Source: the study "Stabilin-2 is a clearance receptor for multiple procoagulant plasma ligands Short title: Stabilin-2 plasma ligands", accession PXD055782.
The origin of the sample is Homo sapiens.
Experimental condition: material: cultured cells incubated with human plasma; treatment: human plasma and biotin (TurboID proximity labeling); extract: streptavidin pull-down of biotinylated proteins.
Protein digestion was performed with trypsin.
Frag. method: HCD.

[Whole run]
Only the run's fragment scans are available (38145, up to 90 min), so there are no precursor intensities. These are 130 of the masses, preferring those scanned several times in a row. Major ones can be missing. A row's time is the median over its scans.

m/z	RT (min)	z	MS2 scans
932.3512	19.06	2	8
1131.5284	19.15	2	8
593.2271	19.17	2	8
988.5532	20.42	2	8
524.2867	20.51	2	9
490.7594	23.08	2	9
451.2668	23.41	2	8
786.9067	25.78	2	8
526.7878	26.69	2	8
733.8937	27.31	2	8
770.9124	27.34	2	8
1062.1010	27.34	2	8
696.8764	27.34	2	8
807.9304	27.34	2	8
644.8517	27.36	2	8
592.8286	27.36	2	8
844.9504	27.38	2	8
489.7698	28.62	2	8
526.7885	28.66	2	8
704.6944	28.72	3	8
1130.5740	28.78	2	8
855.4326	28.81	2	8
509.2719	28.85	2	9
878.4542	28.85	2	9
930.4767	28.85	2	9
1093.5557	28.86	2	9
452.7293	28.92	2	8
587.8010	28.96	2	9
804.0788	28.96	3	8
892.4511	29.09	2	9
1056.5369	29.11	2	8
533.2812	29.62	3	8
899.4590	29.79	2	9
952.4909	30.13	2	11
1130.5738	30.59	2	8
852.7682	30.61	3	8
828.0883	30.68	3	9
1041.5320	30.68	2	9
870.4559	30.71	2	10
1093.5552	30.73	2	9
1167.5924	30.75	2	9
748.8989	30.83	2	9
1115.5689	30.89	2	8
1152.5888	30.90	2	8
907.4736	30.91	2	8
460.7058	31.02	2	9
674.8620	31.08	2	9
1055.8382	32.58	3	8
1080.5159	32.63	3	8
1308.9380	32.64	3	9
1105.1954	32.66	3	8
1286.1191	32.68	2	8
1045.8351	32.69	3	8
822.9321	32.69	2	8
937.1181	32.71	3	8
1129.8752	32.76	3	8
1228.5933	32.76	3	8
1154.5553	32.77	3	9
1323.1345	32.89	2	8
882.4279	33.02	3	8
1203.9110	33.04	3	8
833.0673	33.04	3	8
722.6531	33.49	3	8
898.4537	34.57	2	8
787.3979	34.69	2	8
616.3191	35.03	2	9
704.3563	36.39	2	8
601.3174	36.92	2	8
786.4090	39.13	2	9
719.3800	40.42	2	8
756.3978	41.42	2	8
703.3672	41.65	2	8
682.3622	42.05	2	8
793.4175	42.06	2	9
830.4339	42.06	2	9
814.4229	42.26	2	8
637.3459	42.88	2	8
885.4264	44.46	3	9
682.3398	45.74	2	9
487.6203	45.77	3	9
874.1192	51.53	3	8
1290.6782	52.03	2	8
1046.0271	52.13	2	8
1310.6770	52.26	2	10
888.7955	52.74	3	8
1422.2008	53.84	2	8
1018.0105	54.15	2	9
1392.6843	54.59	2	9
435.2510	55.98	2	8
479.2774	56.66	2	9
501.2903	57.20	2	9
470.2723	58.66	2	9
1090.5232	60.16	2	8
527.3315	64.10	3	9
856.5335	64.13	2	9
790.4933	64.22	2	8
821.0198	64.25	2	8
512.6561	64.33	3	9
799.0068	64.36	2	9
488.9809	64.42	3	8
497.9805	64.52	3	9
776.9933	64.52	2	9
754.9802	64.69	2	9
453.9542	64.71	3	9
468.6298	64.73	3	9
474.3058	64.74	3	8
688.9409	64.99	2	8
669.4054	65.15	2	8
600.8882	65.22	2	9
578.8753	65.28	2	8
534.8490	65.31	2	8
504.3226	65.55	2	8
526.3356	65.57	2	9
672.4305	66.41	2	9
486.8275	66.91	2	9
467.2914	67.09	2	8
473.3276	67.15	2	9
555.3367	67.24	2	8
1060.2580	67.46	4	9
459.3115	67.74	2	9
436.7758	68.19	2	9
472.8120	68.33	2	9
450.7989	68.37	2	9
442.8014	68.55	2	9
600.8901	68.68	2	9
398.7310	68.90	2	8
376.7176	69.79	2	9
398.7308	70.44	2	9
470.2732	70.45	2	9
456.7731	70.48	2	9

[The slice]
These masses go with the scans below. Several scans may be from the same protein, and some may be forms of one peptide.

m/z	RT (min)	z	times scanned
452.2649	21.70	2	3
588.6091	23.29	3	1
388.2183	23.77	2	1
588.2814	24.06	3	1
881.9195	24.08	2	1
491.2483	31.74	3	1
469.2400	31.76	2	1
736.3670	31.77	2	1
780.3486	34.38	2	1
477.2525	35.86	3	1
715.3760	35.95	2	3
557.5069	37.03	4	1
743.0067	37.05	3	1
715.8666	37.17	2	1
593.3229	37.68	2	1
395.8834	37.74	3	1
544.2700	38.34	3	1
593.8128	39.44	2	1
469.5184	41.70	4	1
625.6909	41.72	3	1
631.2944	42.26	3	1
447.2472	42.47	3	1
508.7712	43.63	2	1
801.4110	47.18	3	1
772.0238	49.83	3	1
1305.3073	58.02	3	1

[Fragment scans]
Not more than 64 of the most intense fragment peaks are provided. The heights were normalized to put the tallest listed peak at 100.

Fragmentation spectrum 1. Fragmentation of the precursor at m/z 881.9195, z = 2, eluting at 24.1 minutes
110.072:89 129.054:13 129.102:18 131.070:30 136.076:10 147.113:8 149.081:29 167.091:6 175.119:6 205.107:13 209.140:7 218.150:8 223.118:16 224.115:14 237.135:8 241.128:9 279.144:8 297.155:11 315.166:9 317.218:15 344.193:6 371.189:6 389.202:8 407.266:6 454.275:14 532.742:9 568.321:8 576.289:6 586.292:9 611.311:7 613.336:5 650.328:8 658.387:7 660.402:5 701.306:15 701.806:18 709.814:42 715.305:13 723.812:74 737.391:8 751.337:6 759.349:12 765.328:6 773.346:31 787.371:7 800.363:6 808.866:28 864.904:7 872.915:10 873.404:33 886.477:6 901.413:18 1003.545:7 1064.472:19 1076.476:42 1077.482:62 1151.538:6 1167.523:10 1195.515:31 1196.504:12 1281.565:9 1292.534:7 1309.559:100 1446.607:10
Fragment matches: 147.11 -> y1, 218.15 -> y2, 317.22 -> y3, 454.28 -> y4, 568.32 -> y5, 586.29 -> b6, 787.37 -> b8, 901.41 -> b9, 1064.47 -> b10, 532.74 -> b10^2, 1195.52 -> b11, 1309.56 -> b12, 1446.61 -> b13, 723.81 -> b13^2, 773.35 -> b14^2, 808.87 -> b15^2, 129.10 -> y1-H2O, 759.35 -> y14-H2O^2, 1292.53 -> b12-NH3, 715.31 -> b13-NH3^2, 1167.52 -> a11, 1281.57 -> a12, 872.92 -> parent-H2O^2, 873.40 -> parent-NH3^2, 209.14 -> internal-HV-CO, 237.14 -> internal-HV, 110.07 -> H immonium, 136.08 -> Y immonium
Candidates:
1. RAAASESNNYMNHVAK - 0.99
Source protein: D-glucuronyl C5-epimerase (GLCE, O94923)

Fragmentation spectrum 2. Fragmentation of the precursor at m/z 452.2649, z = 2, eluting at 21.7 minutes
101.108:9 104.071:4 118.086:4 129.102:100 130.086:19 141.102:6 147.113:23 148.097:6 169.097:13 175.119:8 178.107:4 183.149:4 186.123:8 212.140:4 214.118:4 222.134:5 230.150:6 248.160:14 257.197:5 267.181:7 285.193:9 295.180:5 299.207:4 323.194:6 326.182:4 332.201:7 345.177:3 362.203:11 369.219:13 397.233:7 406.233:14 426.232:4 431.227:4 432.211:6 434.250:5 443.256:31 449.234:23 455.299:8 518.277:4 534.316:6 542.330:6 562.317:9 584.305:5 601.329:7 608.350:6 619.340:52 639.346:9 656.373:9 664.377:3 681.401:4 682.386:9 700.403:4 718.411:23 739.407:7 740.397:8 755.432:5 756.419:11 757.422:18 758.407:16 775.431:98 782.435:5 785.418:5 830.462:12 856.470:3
Fragment matches: 147.11 -> y1, 248.16 -> y2, 362.20 -> y3, 449.23 -> y4, 562.32 -> y5, 619.34 -> y6, 718.41 -> y7, 775.43 -> y8, 186.12 -> b2, 285.19 -> b3, 455.30 -> b5, 542.33 -> b6, 656.37 -> b7, 757.42 -> b8, 129.10 -> y1-H2O, 130.09 -> y1-NH3, 230.15 -> y2-H2O, 345.18 -> y3-NH3, 431.23 -> y4-H2O, 432.21 -> y4-NH3, 601.33 -> y6-H2O, 700.40 -> y7-H2O, 758.41 -> y8-NH3, 169.10 -> b2-NH3, 267.18 -> b3-H2O, 639.35 -> b7-NH3, 739.41 -> b8-H2O, 740.40 -> b8-NH3, 101.11 -> a1, 257.20 -> a3, 214.12 -> internal-GVG
Candidates:
1. KGVGLSNTK - 0.99
Source protein: D-glucuronyl C5-epimerase (GLCE, O94923)

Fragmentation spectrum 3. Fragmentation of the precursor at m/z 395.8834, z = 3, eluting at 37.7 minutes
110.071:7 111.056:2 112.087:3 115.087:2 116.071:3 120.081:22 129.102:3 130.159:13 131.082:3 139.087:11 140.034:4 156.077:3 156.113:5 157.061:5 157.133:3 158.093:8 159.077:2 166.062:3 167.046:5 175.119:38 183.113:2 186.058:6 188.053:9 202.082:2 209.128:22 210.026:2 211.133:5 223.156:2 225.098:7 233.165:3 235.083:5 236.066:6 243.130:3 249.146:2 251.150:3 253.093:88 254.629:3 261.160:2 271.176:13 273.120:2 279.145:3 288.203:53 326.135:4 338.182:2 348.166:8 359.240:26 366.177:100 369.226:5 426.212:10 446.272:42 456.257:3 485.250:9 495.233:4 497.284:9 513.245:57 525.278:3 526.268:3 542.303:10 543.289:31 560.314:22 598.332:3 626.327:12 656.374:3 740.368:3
Fragment matches: 175.12 -> y1, 288.20 -> y2, 359.24 -> y3, 446.27 -> y4, 560.31 -> y5, 253.09 -> b2, 366.18 -> b3, 513.25 -> b4, 626.33 -> b5, 740.37 -> b6, 158.09 -> y1-NH3, 271.18 -> y2-NH3, 542.30 -> y5-H2O, 543.29 -> y5-NH3, 656.37 -> y6-NH3, 235.08 -> b2-H2O, 348.17 -> b3-H2O, 495.23 -> b4-H2O, 225.10 -> a2, 338.18 -> a3, 485.25 -> a4, 598.33 -> a5, 131.08 -> internal-SA-CO, 159.08 -> internal-SA, 202.08 -> internal-NS, 223.16 -> internal-HI-CO, 233.17 -> internal-IF-CO, 251.15 -> internal-HI, 261.16 -> internal-IF, 273.12 -> internal-NSA, 110.07 -> H immonium, 112.09 -> R-NH3 immonium, 120.08 -> F immonium
Candidates:
1. DHIFLNSALR - 0.99
Source protein: D-glucuronyl C5-epimerase (GLCE, O94923)

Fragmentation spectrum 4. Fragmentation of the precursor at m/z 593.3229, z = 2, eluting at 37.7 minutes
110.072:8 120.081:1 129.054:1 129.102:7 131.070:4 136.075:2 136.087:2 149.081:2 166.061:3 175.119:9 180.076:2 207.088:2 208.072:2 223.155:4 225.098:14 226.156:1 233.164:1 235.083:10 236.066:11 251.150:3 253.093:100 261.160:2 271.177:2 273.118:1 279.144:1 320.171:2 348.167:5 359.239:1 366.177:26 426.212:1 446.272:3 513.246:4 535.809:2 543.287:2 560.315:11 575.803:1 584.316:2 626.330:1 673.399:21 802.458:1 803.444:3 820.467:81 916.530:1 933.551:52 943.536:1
The same neutral mass as scan 3, at another charge and at about the same time. Shared peaks include that scan's b2, b3, b4, b5, y1, y3, y4 and y5.
Fragment matches: 175.12 -> y1, 359.24 -> y3, 446.27 -> y4, 560.32 -> y5, 673.40 -> y6, 820.47 -> y7, 933.55 -> y8, 535.81 -> y9^2, 253.09 -> b2, 366.18 -> b3, 513.25 -> b4, 626.33 -> b5, 271.18 -> y2-NH3, 543.29 -> y5-NH3, 802.46 -> y7-H2O, 803.44 -> y7-NH3, 916.53 -> y8-NH3, 235.08 -> b2-H2O, 348.17 -> b3-H2O, 225.10 -> a2, 584.32 -> parent-H2O^2, 223.16 -> internal-HI-CO, 233.16 -> internal-IF-CO, 251.15 -> internal-HI, 261.16 -> internal-IF, 273.12 -> internal-NSA, 110.07 -> H immonium, 120.08 -> F immonium
Candidates:
1. DHIFLNSALR - 0.99
Source protein: D-glucuronyl C5-epimerase (GLCE, O94923)

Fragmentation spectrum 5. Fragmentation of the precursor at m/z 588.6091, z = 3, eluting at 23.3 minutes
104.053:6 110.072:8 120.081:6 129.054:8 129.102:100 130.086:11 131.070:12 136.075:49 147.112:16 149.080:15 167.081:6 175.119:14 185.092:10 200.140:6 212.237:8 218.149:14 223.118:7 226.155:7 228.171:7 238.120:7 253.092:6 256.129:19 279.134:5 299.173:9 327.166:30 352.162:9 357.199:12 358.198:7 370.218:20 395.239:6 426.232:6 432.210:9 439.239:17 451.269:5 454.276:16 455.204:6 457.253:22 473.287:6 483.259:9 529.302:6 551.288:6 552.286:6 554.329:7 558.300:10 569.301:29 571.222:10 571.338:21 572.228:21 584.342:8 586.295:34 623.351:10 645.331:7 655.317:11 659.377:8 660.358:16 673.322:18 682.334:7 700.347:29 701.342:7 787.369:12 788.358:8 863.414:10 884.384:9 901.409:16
Relative to scan 1, this peptide measures about 0.98 Da heavier. Recurring here: scan 1's b6, b8, b9, y1, y2 and y4. Moved by the same mass: scan 1's y5 to 569.30.
Fragment matches: 147.11 -> y1, 218.15 -> y2, 454.28 -> y4, 569.30 -> y5, 700.35 -> y6, 863.41 -> y7, 432.21 -> y7^2, 370.22 -> b4, 457.25 -> b5, 586.30 -> b6, 673.32 -> b7, 787.37 -> b8, 901.41 -> b9, 129.10 -> y1-H2O, 130.09 -> y1-NH3, 200.14 -> y2-H2O, 552.29 -> y5-NH3, 439.24 -> b5-H2O, 655.32 -> b7-H2O, 884.38 -> b9-NH3, 558.30 -> a6, 645.33 -> a7, 253.09 -> internal-N(deam)H, 352.16 -> internal-N(deam)HV, 104.05 -> M immonium, 110.07 -> H immonium, 136.08 -> Y immonium
Candidates:
1. RAAASESNNYMN(deam)HVAK - 0.99
Source protein: D-glucuronyl C5-epimerase (GLCE, O94923)

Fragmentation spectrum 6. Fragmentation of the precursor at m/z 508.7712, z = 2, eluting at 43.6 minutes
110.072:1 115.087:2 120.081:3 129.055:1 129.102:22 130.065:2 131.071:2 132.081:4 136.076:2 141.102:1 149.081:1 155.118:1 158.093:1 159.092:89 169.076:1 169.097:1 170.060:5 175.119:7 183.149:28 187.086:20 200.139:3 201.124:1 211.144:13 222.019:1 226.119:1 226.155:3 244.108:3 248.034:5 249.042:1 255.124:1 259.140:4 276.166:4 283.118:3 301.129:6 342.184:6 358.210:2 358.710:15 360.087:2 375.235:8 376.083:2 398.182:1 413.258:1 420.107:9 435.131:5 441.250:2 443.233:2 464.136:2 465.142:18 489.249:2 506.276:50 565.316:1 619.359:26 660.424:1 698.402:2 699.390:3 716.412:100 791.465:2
Fragment matches: 175.12 -> y1, 276.17 -> y2, 375.24 -> y3, 506.28 -> y4, 619.36 -> y5, 716.41 -> y6, 358.71 -> y6^2, 301.13 -> b3, 398.18 -> b4, 158.09 -> y1-NH3, 259.14 -> y2-NH3, 358.21 -> y3-NH3, 489.25 -> y4-NH3, 698.40 -> y6-H2O, 699.39 -> y6-NH3, 443.23 -> y7-NH3^2, 283.12 -> b3-H2O, 183.15 -> internal-PI-CO, 201.12 -> internal-VT, 211.14 -> internal-PI, 244.11 -> internal-GW, 342.18 -> internal-PIM, 441.25 -> internal-PIMV, 159.09 -> W immonium
Candidates:
1. GGWPIMVTR - 0.99
Source protein: D-glucuronyl C5-epimerase (GLCE, O94923)

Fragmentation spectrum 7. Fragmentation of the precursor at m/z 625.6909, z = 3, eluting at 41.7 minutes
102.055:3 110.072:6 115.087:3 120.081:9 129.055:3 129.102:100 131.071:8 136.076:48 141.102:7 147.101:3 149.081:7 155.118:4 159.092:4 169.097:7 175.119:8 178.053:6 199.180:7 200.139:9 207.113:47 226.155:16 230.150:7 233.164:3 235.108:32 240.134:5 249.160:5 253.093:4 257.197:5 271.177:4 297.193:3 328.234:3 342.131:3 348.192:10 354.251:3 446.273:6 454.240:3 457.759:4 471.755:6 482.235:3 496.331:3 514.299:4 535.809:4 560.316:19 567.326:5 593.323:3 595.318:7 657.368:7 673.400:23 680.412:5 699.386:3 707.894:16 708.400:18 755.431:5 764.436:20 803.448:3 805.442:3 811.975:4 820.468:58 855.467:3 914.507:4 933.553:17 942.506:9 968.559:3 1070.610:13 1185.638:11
Compared with scan 4, this peptide measures about 689.42 Da heavier. Recurring here: that scan's y1, y4, y5, y6, y7, y8 and y9^2. Shifted by that mass: scan 4's b2 to 942.51 (b8 here).
Fragment matches: 175.12 -> y1, 446.27 -> y4, 560.32 -> y5, 673.40 -> y6, 820.47 -> y7, 933.55 -> y8, 1070.61 -> y9, 535.81 -> y9^2, 1185.64 -> y10, 593.32 -> y10^2, 657.37 -> y11^2, 707.89 -> y12^2, 764.44 -> y13^2, 235.11 -> b2, 348.19 -> b3, 805.44 -> b7, 942.51 -> b8, 471.76 -> b8^2, 271.18 -> y2-NH3, 803.45 -> y7-NH3, 699.39 -> y12-NH3^2, 755.43 -> y13-H2O^2, 811.98 -> y14-H2O^2, 207.11 -> a2, 914.51 -> a8, 230.15 -> internal-TK, 253.09 -> internal-DH, 482.24 -> internal-TKDH, 110.07 -> H immonium, 120.08 -> F immonium, 136.08 -> Y immonium, 708.40 -> y12^2 iso1
Candidates:
1. AYLLTKDHIFLNSALR - 0.90
Source protein: D-glucuronyl C5-epimerase (GLCE, O94923)

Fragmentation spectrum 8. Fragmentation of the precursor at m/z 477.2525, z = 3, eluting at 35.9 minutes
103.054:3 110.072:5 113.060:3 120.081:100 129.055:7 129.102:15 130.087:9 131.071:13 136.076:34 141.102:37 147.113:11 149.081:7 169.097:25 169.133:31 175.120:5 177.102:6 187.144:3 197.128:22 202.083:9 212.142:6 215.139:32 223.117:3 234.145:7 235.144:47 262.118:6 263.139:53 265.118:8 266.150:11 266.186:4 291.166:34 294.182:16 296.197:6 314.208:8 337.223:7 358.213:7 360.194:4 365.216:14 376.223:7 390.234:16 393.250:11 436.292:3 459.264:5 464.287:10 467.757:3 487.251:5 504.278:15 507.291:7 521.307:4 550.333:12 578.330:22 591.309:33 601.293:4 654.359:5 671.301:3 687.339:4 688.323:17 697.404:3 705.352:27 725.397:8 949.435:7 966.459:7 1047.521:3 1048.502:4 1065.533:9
Fragment matches: 147.11 -> y1, 234.15 -> y2, 291.17 -> y3, 390.23 -> y4, 504.28 -> y5, 591.31 -> y6, 705.35 -> y7, 966.46 -> y10, 1065.53 -> y11, 169.10 -> b2, 266.15 -> b3, 365.22 -> b4, 464.29 -> b5, 521.31 -> b6, 578.33 -> b7, 725.40 -> b8, 129.10 -> y1-H2O, 130.09 -> y1-NH3, 487.25 -> y5-NH3, 687.34 -> y7-H2O, 688.32 -> y7-NH3, 949.44 -> y10-NH3, 1047.52 -> y11-H2O, 1048.50 -> y11-NH3, 141.10 -> a2, 337.22 -> a4, 436.29 -> a5, 550.33 -> a7, 697.40 -> a8, 169.13 -> internal-PV-CO, 197.13 -> internal-PV, 202.08 -> internal-NS, 262.12 -> internal-FN, 294.18 -> internal-PPV, 296.20 -> internal-PVV, 393.25 -> internal-PPVV, 507.29 -> internal-PPVVGG, 120.08 -> F immonium
Candidates:
1. APPVVGGFNSNVGSK - 0.99
Source protein: D-glucuronyl C5-epimerase (GLCE, O94923)

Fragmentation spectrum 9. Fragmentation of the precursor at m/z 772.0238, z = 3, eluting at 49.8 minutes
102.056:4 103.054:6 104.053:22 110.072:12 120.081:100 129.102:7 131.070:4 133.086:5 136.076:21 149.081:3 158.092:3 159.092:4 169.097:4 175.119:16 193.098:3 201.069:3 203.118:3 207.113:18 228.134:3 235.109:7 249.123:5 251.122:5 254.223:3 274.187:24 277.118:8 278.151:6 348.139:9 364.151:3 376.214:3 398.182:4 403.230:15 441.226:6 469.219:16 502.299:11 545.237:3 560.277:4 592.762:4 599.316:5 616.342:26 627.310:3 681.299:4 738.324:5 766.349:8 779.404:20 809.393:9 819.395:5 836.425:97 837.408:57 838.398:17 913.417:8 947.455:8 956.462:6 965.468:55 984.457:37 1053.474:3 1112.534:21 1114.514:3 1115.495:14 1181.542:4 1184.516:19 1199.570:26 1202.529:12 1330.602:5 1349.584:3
Fragment matches: 175.12 -> y1, 274.19 -> y2, 403.23 -> y3, 502.30 -> y4, 616.34 -> y5, 779.40 -> y6, 836.43 -> y7, 965.47 -> y8, 1112.53 -> y9, 1199.57 -> y10, 1330.60 -> y11, 169.10 -> b2, 469.22 -> b4, 681.30 -> b6, 738.32 -> b7, 984.46 -> b9, 1115.50 -> b10, 1202.53 -> b11, 158.09 -> y1-NH3, 599.32 -> y5-NH3, 947.46 -> y8-H2O, 1184.52 -> b11-H2O, 592.76 -> b11-H2O^2, 441.23 -> a4, 956.46 -> a9, 766.35 -> parent-NH3^3, 207.11 -> internal-SF-CO, 235.11 -> internal-SF, 249.12 -> internal-FE-CO, 277.12 -> internal-FE, 364.15 -> internal-SFE, 398.18 -> internal-PYH, 102.06 -> E immonium, 104.05 -> M immonium, 110.07 -> H immonium, 120.08 -> F immonium, 136.08 -> Y immonium
Candidates:
1. APYHPDGVFMSFEGYNVEVR - 0.99
Source protein: D-glucuronyl C5-epimerase (GLCE, O94923)

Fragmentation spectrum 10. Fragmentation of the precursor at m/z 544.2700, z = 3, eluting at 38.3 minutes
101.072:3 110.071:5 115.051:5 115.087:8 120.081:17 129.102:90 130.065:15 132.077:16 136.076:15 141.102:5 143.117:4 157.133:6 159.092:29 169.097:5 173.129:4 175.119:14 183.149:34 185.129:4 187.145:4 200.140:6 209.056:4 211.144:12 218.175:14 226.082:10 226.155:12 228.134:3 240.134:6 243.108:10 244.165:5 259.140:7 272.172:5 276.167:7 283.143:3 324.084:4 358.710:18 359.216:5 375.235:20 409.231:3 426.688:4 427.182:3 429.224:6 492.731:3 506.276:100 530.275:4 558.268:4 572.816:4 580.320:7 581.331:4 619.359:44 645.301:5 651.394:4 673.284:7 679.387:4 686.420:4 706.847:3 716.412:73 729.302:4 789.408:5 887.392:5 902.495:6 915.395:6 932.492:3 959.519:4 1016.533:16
Relative to scan 6, the neutral mass is about 614.26 Da heavier. Shared peaks include scan 6's y1, y2, y3, y4, y5, y6 and y6^2. Shifted by that mass: scan 6's b3 to 915.40 (b8 here).
Fragment matches: 175.12 -> y1, 276.17 -> y2, 375.24 -> y3, 506.28 -> y4, 619.36 -> y5, 716.41 -> y6, 358.71 -> y6^2, 902.50 -> y7, 959.52 -> y8, 1016.53 -> y9, 572.82 -> y10^2, 243.11 -> b2, 915.40 -> b8, 259.14 -> y2-NH3, 226.08 -> b2-NH3, 115.05 -> internal-GG, 183.15 -> internal-PI-CO, 211.14 -> internal-PI, 429.22 -> internal-KGGW, 101.07 -> Q immonium, 159.09 -> W immonium
Candidates:
1. NQDEKGGWPIMVTR - 0.99
Source protein: D-glucuronyl C5-epimerase (GLCE, O94923)

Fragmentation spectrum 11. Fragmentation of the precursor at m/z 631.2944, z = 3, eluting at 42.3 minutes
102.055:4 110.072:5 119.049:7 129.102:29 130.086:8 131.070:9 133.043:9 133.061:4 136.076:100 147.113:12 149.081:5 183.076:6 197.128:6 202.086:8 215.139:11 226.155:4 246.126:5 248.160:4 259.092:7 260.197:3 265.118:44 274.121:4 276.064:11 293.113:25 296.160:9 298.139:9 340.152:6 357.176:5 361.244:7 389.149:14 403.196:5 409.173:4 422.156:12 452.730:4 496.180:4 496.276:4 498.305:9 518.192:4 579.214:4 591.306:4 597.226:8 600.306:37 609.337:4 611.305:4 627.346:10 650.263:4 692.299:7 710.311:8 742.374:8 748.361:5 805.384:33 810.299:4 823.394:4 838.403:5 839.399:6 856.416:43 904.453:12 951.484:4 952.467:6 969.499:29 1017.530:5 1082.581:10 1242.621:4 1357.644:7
Fragment matches: 147.11 -> y1, 260.20 -> y2, 361.24 -> y3, 498.31 -> y4, 627.35 -> y5, 742.37 -> y6, 856.42 -> y7, 969.50 -> y8, 1082.58 -> y9, 1242.62 -> y10, 1357.64 -> y11, 293.11 -> b2, 422.16 -> b3, 650.26 -> b5, 810.30 -> b6, 129.10 -> y1-H2O, 130.09 -> y1-NH3, 609.34 -> y5-H2O, 838.40 -> y7-H2O, 951.48 -> y8-H2O, 952.47 -> y8-NH3, 265.12 -> a2, 197.13 -> internal-TI-H2O, 215.14 -> internal-TI, 246.13 -> internal-C(cam)L-CO, 259.09 -> internal-EE, 274.12 -> internal-C(cam)L, 276.06 -> internal-DC(cam), 389.15 -> internal-IDC(cam), 496.18 -> internal-NDEH, 518.19 -> internal-EIDC(cam), 102.06 -> E immonium, 110.07 -> H immonium, 133.04 -> C(cam) immonium, 136.08 -> Y immonium, 839.40 -> y7-H2O iso1
Candidates:
1. YEEIDC(cam)LINDEHTIK - 0.99
Source protein: D-glucuronyl C5-epimerase (GLCE, O94923)

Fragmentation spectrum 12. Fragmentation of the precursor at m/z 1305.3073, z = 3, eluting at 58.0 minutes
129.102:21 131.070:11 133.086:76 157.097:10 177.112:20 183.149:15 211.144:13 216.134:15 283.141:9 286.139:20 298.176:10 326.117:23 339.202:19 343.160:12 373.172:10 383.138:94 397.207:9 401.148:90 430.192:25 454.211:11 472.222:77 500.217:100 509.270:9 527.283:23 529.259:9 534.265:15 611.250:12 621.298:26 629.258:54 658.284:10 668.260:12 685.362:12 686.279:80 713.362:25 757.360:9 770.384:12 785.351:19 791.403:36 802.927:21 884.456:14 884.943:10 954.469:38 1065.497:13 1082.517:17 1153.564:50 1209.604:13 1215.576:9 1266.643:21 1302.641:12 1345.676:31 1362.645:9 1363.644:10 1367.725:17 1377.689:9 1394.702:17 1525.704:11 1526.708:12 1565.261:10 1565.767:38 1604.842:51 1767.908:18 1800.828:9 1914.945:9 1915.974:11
Fragment matches: 397.21 -> y3, 534.27 -> y4, 621.30 -> y5, 791.40 -> y7, 954.47 -> y8, 1153.56 -> y10, 1266.64 -> y11, 1394.70 -> y12, 1604.84 -> y14, 802.93 -> y14^2, 1767.91 -> y15, 884.46 -> y15^2, 1565.26 -> y27^2, 401.15 -> b4, 500.22 -> b5, 629.26 -> b6, 686.28 -> b7, 785.35 -> b8, 1082.52 -> b11, 129.10 -> y1-H2O, 216.13 -> y2-H2O, 1065.50 -> y9-NH3, 1377.69 -> y12-NH3, 326.12 -> b3-H2O, 383.14 -> b4-H2O, 611.25 -> b6-H2O, 472.22 -> a5, 658.28 -> a7, 157.10 -> internal-GV, 183.15 -> internal-PL-CO, 211.14 -> internal-PL, 283.14 -> internal-GPQ, 286.14 -> internal-GVE, 298.18 -> internal-PLS, 339.20 -> internal-PIQ, 343.16 -> internal-GVEG, 373.17 -> internal-SGVE, 527.28 -> internal-PLSTQ, 713.36 -> internal-PLSTQW
Candidates:
1. C(pyrocam)ISGVEGVPLSTQWGPQGYFYPIQIAQYGLSHYSK - 0.70
2. something else - 0.30
Source protein: D-glucuronyl C5-epimerase (GLCE, O94923), if the peptide is right

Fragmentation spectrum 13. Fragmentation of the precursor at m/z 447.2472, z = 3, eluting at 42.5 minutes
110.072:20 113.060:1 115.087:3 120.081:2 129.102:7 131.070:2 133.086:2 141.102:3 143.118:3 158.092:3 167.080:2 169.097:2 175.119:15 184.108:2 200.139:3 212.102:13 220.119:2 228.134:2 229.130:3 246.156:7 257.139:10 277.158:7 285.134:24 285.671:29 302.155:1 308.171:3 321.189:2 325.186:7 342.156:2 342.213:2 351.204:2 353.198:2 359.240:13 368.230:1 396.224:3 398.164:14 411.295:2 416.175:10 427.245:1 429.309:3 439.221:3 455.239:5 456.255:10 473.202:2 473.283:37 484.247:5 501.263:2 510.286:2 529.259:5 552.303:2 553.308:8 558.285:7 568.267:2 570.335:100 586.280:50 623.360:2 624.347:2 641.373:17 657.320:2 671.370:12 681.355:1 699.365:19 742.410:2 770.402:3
Fragment matches: 175.12 -> y1, 246.16 -> y2, 359.24 -> y3, 473.28 -> y4, 570.34 -> y5, 285.67 -> y5^2, 641.37 -> y6, 321.19 -> y6^2, 285.13 -> b2, 416.18 -> b3, 529.26 -> b4, 586.28 -> b5, 699.37 -> b6, 770.40 -> b7, 158.09 -> y1-NH3, 229.13 -> y2-NH3, 342.21 -> y3-NH3, 456.26 -> y4-NH3, 553.31 -> y5-NH3, 277.16 -> y5-NH3^2, 624.35 -> y6-NH3, 398.16 -> b3-H2O, 568.27 -> b5-H2O, 681.36 -> b6-H2O, 257.14 -> a2, 501.26 -> a4, 558.29 -> a5, 671.37 -> a6, 742.41 -> a7, 141.10 -> internal-AP-CO, 169.10 -> internal-AP, 184.11 -> internal-PN-CO, 200.14 -> internal-NL-CO, 212.10 -> internal-PN, 228.13 -> internal-NL, 302.16 -> internal-MLG, 325.19 -> internal-PNL, 396.22 -> internal-IAPN, 110.07 -> H immonium, 120.08 -> F immonium
Candidates:
1. HFMLGIAPNLAR - 0.99
Source protein: D-glucuronyl C5-epimerase (GLCE, O94923)

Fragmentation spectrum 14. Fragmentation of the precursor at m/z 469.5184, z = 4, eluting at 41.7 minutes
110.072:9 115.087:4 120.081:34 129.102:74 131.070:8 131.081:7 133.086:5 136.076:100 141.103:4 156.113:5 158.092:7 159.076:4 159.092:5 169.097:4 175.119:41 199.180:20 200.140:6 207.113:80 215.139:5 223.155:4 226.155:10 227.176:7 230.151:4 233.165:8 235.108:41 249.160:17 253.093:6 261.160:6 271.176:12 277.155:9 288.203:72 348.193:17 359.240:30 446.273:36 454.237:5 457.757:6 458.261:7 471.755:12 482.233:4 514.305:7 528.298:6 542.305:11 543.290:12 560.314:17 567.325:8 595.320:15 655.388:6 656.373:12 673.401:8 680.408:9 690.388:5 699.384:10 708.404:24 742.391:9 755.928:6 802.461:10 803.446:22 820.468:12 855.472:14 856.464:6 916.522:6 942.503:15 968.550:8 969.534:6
Same neutral mass as scan 7, in a different charge state and at about the same time. Recurring here: scan 7's b3, b8, b8^2, y1, y4, y5, y6 and y7.
Fragment matches: 175.12 -> y1, 288.20 -> y2, 359.24 -> y3, 446.27 -> y4, 560.31 -> y5, 673.40 -> y6, 820.47 -> y7, 235.11 -> b2, 348.19 -> b3, 942.50 -> b8, 471.76 -> b8^2, 528.30 -> b9^2, 158.09 -> y1-NH3, 271.18 -> y2-NH3, 542.31 -> y5-H2O, 543.29 -> y5-NH3, 655.39 -> y6-H2O, 656.37 -> y6-NH3, 802.46 -> y7-H2O, 803.45 -> y7-NH3, 916.52 -> y8-NH3, 699.38 -> y12-NH3^2, 755.93 -> y13-NH3^2, 207.11 -> a2, 131.08 -> internal-SA-CO, 159.08 -> internal-SA, 199.18 -> internal-LL-CO, 215.14 -> internal-LT, 227.18 -> internal-LL, 230.15 -> internal-TK, 233.17 -> internal-IF-CO, 249.16 -> internal-YL-CO, 253.09 -> internal-DH, 261.16 -> internal-IF, 277.16 -> internal-YL, 458.26 -> internal-LTKD, 482.23 -> internal-TKDH, 110.07 -> H immonium, 120.08 -> F immonium, 136.08 -> Y immonium
Candidates:
1. AYLLTKDHIFLNSALR - 0.99
Source protein: D-glucuronyl C5-epimerase (GLCE, O94923)

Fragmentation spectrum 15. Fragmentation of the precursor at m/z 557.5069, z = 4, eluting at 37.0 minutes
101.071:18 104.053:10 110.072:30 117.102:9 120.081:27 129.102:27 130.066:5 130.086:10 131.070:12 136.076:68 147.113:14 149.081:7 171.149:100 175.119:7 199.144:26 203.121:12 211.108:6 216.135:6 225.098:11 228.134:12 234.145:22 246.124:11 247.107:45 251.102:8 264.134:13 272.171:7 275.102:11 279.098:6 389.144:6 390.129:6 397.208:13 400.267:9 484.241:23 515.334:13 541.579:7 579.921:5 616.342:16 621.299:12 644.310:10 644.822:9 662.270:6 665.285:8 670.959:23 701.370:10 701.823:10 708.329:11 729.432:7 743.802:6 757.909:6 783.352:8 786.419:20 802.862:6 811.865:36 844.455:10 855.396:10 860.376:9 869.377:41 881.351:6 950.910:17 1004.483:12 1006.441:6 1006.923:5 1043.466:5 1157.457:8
Fragment matches: 147.11 -> y1, 234.15 -> y2, 397.21 -> y3, 484.24 -> y4, 621.30 -> y5, 708.33 -> y6, 855.40 -> y7, 644.31 -> y10^2, 701.82 -> y11^2, 783.35 -> y12^2, 811.87 -> y13^2, 541.58 -> y13^3, 869.38 -> y14^2, 579.92 -> y14^3, 950.91 -> y15^2, 199.14 -> b2, 129.10 -> y1-H2O, 130.09 -> y1-NH3, 216.14 -> y2-H2O, 802.86 -> y13-H2O^2, 860.38 -> y14-H2O^2, 171.15 -> a2, 225.10 -> internal-SH, 228.13 -> internal-VQ, 251.10 -> internal-SY, 279.10 -> internal-YD, 101.07 -> Q immonium, 110.07 -> H immonium, 120.08 -> F immonium, 136.08 -> Y immonium
Candidates:
1. VVQYDGYDRFEFSHSYSK - 0.99
Source protein: D-glucuronyl C5-epimerase (GLCE, O94923)

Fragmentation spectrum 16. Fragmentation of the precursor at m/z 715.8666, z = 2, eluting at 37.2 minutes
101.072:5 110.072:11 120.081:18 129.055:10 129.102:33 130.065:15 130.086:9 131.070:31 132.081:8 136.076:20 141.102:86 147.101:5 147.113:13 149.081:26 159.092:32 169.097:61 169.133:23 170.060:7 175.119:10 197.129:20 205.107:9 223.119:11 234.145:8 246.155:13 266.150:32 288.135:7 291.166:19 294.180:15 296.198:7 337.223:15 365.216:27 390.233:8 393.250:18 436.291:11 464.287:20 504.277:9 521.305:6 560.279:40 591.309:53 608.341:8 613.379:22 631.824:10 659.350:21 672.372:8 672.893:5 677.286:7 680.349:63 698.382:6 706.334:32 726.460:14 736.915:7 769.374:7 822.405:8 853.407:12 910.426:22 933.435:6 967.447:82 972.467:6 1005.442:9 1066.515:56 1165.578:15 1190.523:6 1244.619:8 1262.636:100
Against scan 8, the neutral mass is about 0.98 Da heavier. Shared peaks include scan 8's b5, b6, y1, y2, y3, y4, y5 and y6. Moved by the same mass: that scan's y7 to 706.33, y10 to 967.45, y11 to 1066.52.
Fragment matches: 147.11 -> y1, 234.15 -> y2, 291.17 -> y3, 390.23 -> y4, 504.28 -> y5, 591.31 -> y6, 706.33 -> y7, 853.41 -> y8, 910.43 -> y9, 967.45 -> y10, 1066.52 -> y11, 1165.58 -> y12, 1262.64 -> y13, 631.82 -> y13^2, 680.35 -> y14^2, 169.10 -> b2, 266.15 -> b3, 365.22 -> b4, 464.29 -> b5, 521.31 -> b6, 129.10 -> y1-H2O, 130.09 -> y1-NH3, 1244.62 -> y13-H2O, 141.10 -> a2, 337.22 -> a4, 436.29 -> a5, 169.13 -> internal-PV-CO, 197.13 -> internal-PV, 294.18 -> internal-PPV, 296.20 -> internal-PVV, 393.25 -> internal-PPVV, 120.08 -> F immonium
Candidates:
1. APPVVGGFN(deam)SNVGSK - 0.99
Source protein: D-glucuronyl C5-epimerase (GLCE, O94923)

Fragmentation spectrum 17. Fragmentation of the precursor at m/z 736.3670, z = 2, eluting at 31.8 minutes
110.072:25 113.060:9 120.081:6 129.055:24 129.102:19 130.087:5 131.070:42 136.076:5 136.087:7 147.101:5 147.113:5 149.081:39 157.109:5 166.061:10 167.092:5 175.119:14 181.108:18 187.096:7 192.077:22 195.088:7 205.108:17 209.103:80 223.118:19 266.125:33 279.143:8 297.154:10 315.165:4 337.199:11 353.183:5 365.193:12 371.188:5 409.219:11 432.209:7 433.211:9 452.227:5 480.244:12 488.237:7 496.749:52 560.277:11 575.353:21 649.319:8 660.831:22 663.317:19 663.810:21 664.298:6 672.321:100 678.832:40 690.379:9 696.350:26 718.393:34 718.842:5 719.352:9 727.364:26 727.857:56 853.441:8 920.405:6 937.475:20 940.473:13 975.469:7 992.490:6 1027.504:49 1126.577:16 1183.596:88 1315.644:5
Fragment matches: 147.11 -> y1, 480.24 -> y4, 1315.64 -> y12, 992.49 -> b9, 496.75 -> b9^2, 663.32 -> b12^2, 129.10 -> y1-H2O, 130.09 -> y1-NH3, 649.32 -> y12-H2O^2, 975.47 -> b9-NH3, 488.24 -> b9-NH3^2, 727.36 -> parent-H2O^2, 727.86 -> parent-NH3^2, 120.08 -> F immonium
Candidates:
1. RSSSGFRVDGFEK - 0.90
Source protein: D-glucuronyl C5-epimerase (GLCE, O94923)

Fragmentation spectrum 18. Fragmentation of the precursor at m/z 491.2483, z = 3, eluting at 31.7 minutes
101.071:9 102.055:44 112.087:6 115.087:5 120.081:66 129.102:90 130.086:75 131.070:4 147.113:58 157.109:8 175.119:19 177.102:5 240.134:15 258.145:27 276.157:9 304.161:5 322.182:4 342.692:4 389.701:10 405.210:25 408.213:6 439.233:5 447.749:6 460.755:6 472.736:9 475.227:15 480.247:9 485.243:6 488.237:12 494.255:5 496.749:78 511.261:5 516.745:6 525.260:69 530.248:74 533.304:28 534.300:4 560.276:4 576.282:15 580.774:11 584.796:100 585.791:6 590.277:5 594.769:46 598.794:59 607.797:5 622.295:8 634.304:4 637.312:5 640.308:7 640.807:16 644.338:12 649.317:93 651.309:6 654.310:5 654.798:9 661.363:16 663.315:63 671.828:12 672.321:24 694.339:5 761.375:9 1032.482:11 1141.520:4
The same neutral mass as scan 17, in a different charge state and at about the same time. Recurring here: scan 17's b9^2, b12^2, y1 and y4.
Fragment matches: 147.11 -> y1, 276.16 -> y2, 480.25 -> y4, 694.34 -> y6, 475.23 -> b5, 622.30 -> b6, 389.70 -> b7^2, 439.23 -> b8^2, 496.75 -> b9^2, 525.26 -> b10^2, 598.79 -> b11^2, 663.32 -> b12^2, 129.10 -> y1-H2O, 130.09 -> y1-NH3, 258.15 -> y2-H2O, 405.21 -> y3-H2O, 649.32 -> y12-H2O^2, 761.38 -> b7-NH3, 488.24 -> b9-NH3^2, 1032.48 -> b10-NH3, 516.75 -> b10-NH3^2, 590.28 -> b11-NH3^2, 654.31 -> b12-H2O^2, 654.80 -> b12-NH3^2, 485.24 -> parent-H2O^3, 102.06 -> E immonium, 112.09 -> R-NH3 immonium, 120.08 -> F immonium
Candidates:
1. RSSSGFRVDGFEK - 0.99
Source protein: D-glucuronyl C5-epimerase (GLCE, O94923)

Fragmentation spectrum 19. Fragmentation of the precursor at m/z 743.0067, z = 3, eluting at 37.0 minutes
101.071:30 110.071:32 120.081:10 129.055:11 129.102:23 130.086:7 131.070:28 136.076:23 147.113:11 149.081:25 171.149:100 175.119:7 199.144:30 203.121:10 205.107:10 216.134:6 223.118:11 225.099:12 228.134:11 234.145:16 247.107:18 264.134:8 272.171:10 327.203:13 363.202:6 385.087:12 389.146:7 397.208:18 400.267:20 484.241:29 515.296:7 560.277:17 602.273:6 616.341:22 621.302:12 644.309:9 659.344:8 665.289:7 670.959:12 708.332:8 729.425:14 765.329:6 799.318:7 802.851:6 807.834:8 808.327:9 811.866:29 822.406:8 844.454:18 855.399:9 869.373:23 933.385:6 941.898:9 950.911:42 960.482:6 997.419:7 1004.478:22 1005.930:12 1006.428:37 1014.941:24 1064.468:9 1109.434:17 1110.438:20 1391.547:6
The same neutral mass as scan 15, in a different charge state and at about the same time. Recurring here: scan 15's y4, y5, y6, y7, y10^2, y13^2, y14^2 and y15^2.
Fragment matches: 147.11 -> y1, 234.15 -> y2, 397.21 -> y3, 484.24 -> y4, 621.30 -> y5, 708.33 -> y6, 855.40 -> y7, 644.31 -> y10^2, 811.87 -> y13^2, 869.37 -> y14^2, 950.91 -> y15^2, 1014.94 -> y16^2, 1064.47 -> y17^2, 199.14 -> b2, 327.20 -> b3, 129.10 -> y1-H2O, 130.09 -> y1-NH3, 216.13 -> y2-H2O, 941.90 -> y15-H2O^2, 1005.93 -> y16-H2O^2, 1006.43 -> y16-NH3^2, 171.15 -> a2, 225.10 -> internal-SH, 228.13 -> internal-VQ, 101.07 -> Q immonium, 110.07 -> H immonium, 120.08 -> F immonium, 136.08 -> Y immonium
Candidates:
1. VVQYDGYDRFEFSHSYSK - 0.99
Source protein: D-glucuronyl C5-epimerase (GLCE, O94923)

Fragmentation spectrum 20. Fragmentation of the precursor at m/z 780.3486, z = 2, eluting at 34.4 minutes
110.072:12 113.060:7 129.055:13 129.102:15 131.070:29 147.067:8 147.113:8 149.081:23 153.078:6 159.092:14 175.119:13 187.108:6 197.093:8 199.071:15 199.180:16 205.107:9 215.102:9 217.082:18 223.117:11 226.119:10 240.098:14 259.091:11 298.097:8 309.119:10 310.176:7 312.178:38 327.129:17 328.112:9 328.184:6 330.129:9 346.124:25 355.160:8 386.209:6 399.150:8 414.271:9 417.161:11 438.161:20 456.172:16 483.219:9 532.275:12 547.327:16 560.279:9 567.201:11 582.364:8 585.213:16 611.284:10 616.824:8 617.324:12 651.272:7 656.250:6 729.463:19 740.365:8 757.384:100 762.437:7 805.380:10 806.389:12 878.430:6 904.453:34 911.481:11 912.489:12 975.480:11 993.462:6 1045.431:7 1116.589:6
Fragment matches: 147.11 -> y1, 532.28 -> y4, 757.38 -> y6, 904.45 -> y7, 975.48 -> y8, 240.10 -> b2, 327.13 -> b3, 456.17 -> b4, 585.21 -> b5, 656.25 -> b6, 129.10 -> y1-H2O, 740.37 -> y6-NH3, 309.12 -> b3-H2O, 438.16 -> b4-H2O, 567.20 -> b5-H2O, 328.11 -> internal-SEE-H2O, 330.13 -> internal-EEA, 346.12 -> internal-SEE, 355.16 -> internal-PQE, 417.16 -> internal-SEEA, 483.22 -> internal-PQEQ
Candidates:
1. (pyro)-QQSEEAFPQEQQK - 0.99
Source protein: D-glucuronyl C5-epimerase (GLCE, O94923)

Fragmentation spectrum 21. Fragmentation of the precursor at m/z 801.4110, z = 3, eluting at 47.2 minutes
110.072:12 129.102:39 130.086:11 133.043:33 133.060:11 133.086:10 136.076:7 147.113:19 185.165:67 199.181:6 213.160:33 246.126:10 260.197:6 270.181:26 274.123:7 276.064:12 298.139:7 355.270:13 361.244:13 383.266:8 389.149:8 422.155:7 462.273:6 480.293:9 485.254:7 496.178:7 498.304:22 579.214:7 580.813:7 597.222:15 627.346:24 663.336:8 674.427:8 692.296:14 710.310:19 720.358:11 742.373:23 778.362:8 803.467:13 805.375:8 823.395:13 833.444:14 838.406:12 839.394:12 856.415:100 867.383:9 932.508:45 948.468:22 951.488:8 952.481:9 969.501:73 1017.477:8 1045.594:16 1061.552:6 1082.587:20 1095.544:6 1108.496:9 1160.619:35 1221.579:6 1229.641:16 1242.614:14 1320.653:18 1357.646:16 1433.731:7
Relative to scan 11, the neutral mass is about 510.35 Da heavier. Shared peaks include scan 11's y4, y5, y6, y7, y8, y9, y10 and y11. Shifted by that mass: that scan's b2 to 803.47 (b7 here), b3 to 932.51 (b8 here), b5 to 1160.62 (b10 here), b6 to 1320.65 (b11 here).
Fragment matches: 147.11 -> y1, 260.20 -> y2, 361.24 -> y3, 498.30 -> y4, 627.35 -> y5, 742.37 -> y6, 856.42 -> y7, 969.50 -> y8, 485.25 -> y8^2, 1082.59 -> y9, 1242.61 -> y10, 1357.65 -> y11, 1095.54 -> y18^2, 213.16 -> b2, 270.18 -> b3, 383.27 -> b4, 674.43 -> b6, 803.47 -> b7, 932.51 -> b8, 1045.59 -> b9, 1160.62 -> b10, 580.81 -> b10^2, 1320.65 -> b11, 1433.73 -> b12, 129.10 -> y1-H2O, 130.09 -> y1-NH3, 480.29 -> y4-H2O, 838.41 -> y7-H2O, 839.39 -> y7-NH3, 951.49 -> y8-H2O, 952.48 -> y8-NH3, 185.17 -> a2, 355.27 -> a4, 246.13 -> internal-C(cam)L-CO, 274.12 -> internal-C(cam)L, 276.06 -> internal-DC(cam), 389.15 -> internal-IDC(cam), 422.16 -> internal-YEE, 462.27 -> internal-GLKY, 496.18 -> internal-NDEH, 110.07 -> H immonium, 133.04 -> C(cam) immonium, 136.08 -> Y immonium
Candidates:
1. VLGLKYEEIDC(cam)LINDEHTIK - 0.99
Source protein: D-glucuronyl C5-epimerase (GLCE, O94923)

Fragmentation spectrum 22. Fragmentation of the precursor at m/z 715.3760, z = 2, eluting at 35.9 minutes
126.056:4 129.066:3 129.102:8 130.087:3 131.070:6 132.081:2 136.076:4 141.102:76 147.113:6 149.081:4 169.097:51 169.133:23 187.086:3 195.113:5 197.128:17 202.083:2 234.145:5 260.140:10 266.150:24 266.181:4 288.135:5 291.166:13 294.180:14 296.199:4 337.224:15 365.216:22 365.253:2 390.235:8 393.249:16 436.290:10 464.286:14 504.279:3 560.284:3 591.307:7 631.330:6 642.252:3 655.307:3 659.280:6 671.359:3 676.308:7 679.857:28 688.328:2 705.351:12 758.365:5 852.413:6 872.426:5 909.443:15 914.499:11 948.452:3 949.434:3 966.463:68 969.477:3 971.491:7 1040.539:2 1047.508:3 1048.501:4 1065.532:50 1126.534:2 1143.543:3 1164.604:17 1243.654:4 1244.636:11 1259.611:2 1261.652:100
Same neutral mass as scan 8, at another charge and at about the same time. The peaks in common include that scan's y2, y3, y4, y5, y6, y7, y10 and y11.
Fragment matches: 147.11 -> y1, 234.15 -> y2, 291.17 -> y3, 390.24 -> y4, 504.28 -> y5, 591.31 -> y6, 705.35 -> y7, 852.41 -> y8, 909.44 -> y9, 966.46 -> y10, 1065.53 -> y11, 1164.60 -> y12, 1261.65 -> y13, 631.33 -> y13^2, 679.86 -> y14^2, 169.10 -> b2, 266.15 -> b3, 365.22 -> b4, 464.29 -> b5, 129.10 -> y1-H2O, 130.09 -> y1-NH3, 688.33 -> y7-NH3, 948.45 -> y10-H2O, 949.43 -> y10-NH3, 1048.50 -> y11-NH3, 1244.64 -> y13-NH3, 141.10 -> a2, 337.22 -> a4, 436.29 -> a5, 169.13 -> internal-PV-CO, 195.11 -> internal-PP, 197.13 -> internal-PV, 202.08 -> internal-NS, 294.18 -> internal-PPV, 296.20 -> internal-PVV, 393.25 -> internal-PPVV
Candidates:
1. APPVVGGFNSNVGSK - 0.99
Source protein: D-glucuronyl C5-epimerase (GLCE, O94923)

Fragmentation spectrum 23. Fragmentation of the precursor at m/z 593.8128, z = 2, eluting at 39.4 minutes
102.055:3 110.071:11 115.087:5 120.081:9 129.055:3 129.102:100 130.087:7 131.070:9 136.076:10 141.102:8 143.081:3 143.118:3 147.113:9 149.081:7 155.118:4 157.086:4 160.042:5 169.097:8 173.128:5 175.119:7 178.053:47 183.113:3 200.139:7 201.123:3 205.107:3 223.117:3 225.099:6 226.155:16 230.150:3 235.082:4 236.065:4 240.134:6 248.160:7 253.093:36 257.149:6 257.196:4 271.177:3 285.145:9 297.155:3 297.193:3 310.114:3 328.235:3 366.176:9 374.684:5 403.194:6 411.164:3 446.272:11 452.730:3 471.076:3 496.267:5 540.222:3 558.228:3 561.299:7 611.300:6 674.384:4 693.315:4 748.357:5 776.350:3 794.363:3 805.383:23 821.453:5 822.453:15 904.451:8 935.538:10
Compared with scan 4, this peptide measures about 0.98 Da heavier. The peaks in common include scan 4's b2, b3, y1 and y4. Moved by the same mass: that scan's y5 to 561.30, y6 to 674.38, y7 to 821.45.
Fragment matches: 175.12 -> y1, 446.27 -> y4, 561.30 -> y5, 674.38 -> y6, 821.45 -> y7, 253.09 -> b2, 366.18 -> b3, 271.18 -> y2-NH3, 235.08 -> b2-H2O, 225.10 -> a2, 110.07 -> H immonium, 120.08 -> F immonium
Candidates:
1. DHIFLN(deam)SALR - 0.99
Source protein: D-glucuronyl C5-epimerase (GLCE, O94923)

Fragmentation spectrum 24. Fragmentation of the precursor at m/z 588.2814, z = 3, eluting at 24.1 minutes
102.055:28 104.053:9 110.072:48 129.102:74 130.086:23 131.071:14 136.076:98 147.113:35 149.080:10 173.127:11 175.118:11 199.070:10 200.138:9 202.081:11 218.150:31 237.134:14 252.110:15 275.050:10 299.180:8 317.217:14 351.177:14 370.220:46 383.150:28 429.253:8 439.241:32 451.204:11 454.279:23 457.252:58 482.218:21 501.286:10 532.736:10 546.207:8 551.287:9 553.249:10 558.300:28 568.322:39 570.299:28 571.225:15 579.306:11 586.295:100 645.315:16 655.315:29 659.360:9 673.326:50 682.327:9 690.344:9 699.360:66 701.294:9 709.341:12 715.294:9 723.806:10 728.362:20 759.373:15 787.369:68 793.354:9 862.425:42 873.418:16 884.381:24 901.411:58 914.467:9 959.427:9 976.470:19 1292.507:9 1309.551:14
The same neutral mass as scan 1, at another charge and at about the same time. Recurring here: that scan's b10^2, b12, b13^2, y1, y2, y3, y4 and y5.
Fragment matches: 147.11 -> y1, 218.15 -> y2, 317.22 -> y3, 454.28 -> y4, 568.32 -> y5, 699.36 -> y6, 862.43 -> y7, 976.47 -> y8, 299.18 -> b3, 370.22 -> b4, 457.25 -> b5, 586.30 -> b6, 673.33 -> b7, 787.37 -> b8, 901.41 -> b9, 451.20 -> b9^2, 532.74 -> b10^2, 1309.55 -> b12, 723.81 -> b13^2, 129.10 -> y1-H2O, 130.09 -> y1-NH3, 200.14 -> y2-H2O, 551.29 -> y5-NH3, 682.33 -> y6-NH3, 439.24 -> b5-H2O, 655.32 -> b7-H2O, 884.38 -> b9-NH3, 715.29 -> b13-NH3^2, 558.30 -> a6, 759.37 -> a8, 873.42 -> a9, 202.08 -> internal-SN, 237.13 -> internal-HV, 252.11 -> internal-NH, 351.18 -> internal-NHV, 383.15 -> internal-MNH, 482.22 -> internal-MNHV, 102.06 -> E immonium, 104.05 -> M immonium, 110.07 -> H immonium, 136.08 -> Y immonium
Candidates:
1. RAAASESNNYMNHVAK - 0.99
Source protein: D-glucuronyl C5-epimerase (GLCE, O94923)

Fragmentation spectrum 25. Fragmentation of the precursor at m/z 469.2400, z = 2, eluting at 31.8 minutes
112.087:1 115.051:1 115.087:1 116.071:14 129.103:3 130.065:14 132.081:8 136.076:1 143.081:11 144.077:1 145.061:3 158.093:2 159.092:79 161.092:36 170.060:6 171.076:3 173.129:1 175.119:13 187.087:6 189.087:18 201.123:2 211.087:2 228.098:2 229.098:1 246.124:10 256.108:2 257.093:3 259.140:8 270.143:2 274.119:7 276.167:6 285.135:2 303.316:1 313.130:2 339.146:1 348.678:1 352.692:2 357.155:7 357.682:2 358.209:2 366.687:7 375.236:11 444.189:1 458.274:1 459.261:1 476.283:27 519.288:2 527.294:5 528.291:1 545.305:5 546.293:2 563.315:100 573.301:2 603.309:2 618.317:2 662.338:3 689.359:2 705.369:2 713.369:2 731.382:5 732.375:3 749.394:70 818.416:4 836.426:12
Fragment matches: 175.12 -> y1, 276.17 -> y2, 375.24 -> y3, 476.28 -> y4, 563.32 -> y5, 749.39 -> y6, 836.43 -> y7, 189.09 -> b2, 158.09 -> y1-NH3, 259.14 -> y2-NH3, 358.21 -> y3-NH3, 458.27 -> y4-H2O, 545.31 -> y5-H2O, 546.29 -> y5-NH3, 731.38 -> y6-H2O, 366.69 -> y6-NH3^2, 818.42 -> y7-H2O, 171.08 -> b2-H2O, 357.16 -> b3-H2O, 444.19 -> b4-H2O, 161.09 -> a2, 173.13 -> internal-TV-CO, 201.12 -> internal-TV, 246.12 -> internal-SW-CO, 256.11 -> internal-SW-H2O, 274.12 -> internal-SW, 112.09 -> R-NH3 immonium, 159.09 -> W immonium
Candidates:
1. TSWSTVTR - 0.99
Source protein: D-glucuronyl C5-epimerase (GLCE, O94923)

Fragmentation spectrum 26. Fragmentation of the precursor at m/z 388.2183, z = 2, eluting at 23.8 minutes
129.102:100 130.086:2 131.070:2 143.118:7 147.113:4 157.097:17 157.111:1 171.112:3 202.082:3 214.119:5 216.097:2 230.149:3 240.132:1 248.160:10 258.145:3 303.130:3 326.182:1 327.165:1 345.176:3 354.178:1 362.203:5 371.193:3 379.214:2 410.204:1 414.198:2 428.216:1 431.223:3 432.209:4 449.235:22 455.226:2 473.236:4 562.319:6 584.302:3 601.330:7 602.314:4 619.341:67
Against scan 2, the neutral mass is about 128.09 Da lighter. Recurring here: scan 2's y1, y2, y3, y4, y5 and y6. Shifted by that mass: that scan's b3 to 157.10 (b2 here).
Fragment matches: 147.11 -> y1, 248.16 -> y2, 362.20 -> y3, 449.24 -> y4, 562.32 -> y5, 619.34 -> y6, 157.10 -> b2, 214.12 -> b3, 130.09 -> y1-NH3, 230.15 -> y2-H2O, 345.18 -> y3-NH3, 431.22 -> y4-H2O, 432.21 -> y4-NH3, 601.33 -> y6-H2O, 602.31 -> y6-NH3, 129.10 -> a2, 379.21 -> parent-H2O^2, 143.12 -> internal-GL-CO, 171.11 -> internal-GL, 202.08 -> internal-SN, 216.10 -> internal-NT, 240.13 -> internal-GLS-H2O, 258.15 -> internal-GLS, 303.13 -> internal-SNT
Candidates:
1. GVGLSNTK - 0.99
Source protein: D-glucuronyl C5-epimerase (GLCE, O94923)

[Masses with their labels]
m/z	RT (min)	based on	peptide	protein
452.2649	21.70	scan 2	KGVGLSNTK	GLCE
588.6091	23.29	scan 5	RAAASESNNYMN(deam)HVAK	GLCE
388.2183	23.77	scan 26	GVGLSNTK	GLCE
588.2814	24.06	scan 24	RAAASESNNYMNHVAK	GLCE
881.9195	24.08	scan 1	RAAASESNNYMNHVAK	GLCE
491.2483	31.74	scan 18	RSSSGFRVDGFEK	GLCE
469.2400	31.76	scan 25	TSWSTVTR	GLCE
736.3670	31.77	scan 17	RSSSGFRVDGFEK	GLCE
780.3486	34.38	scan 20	(pyro)-QQSEEAFPQEQQK	GLCE
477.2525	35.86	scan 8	APPVVGGFNSNVGSK	GLCE
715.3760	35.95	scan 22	APPVVGGFNSNVGSK	GLCE
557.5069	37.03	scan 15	VVQYDGYDRFEFSHSYSK	GLCE
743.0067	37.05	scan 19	VVQYDGYDRFEFSHSYSK	GLCE
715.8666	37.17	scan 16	APPVVGGFN(deam)SNVGSK	GLCE
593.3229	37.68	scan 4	DHIFLNSALR	GLCE
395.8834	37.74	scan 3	DHIFLNSALR	GLCE
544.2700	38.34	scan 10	NQDEKGGWPIMVTR	GLCE
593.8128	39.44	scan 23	DHIFLN(deam)SALR	GLCE
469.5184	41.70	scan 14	AYLLTKDHIFLNSALR	GLCE
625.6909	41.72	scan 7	AYLLTKDHIFLNSALR	GLCE
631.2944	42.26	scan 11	YEEIDC(cam)LINDEHTIK	GLCE
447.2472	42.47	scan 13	HFMLGIAPNLAR	GLCE
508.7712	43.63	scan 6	GGWPIMVTR	GLCE
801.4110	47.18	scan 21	VLGLKYEEIDC(cam)LINDEHTIK	GLCE
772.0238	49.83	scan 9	APYHPDGVFMSFEGYNVEVR	GLCE
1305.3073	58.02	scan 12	C(pyrocam)ISGVEGVPLSTQWGPQGYFYPIQIAQYGLSHYSK (uncertain)	GLCE, if the peptide is right

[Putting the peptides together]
- Scans 1, 2, 3, 4, 5, 6, 7, 8, 9, 10, 11, 13, 14, 15, 16, 17, 18, 19, 20, 21, 22, 23, 24, 25 and 26: 16 peptides of D-glucuronyl C5-epimerase (GLCE, O94923). These scans cover residues 42-118, 143-160, 166-185, 345-352, 360-368, 415-428, 457-472 and 564-575 of its 617 residues. Scan 12 may belong here too.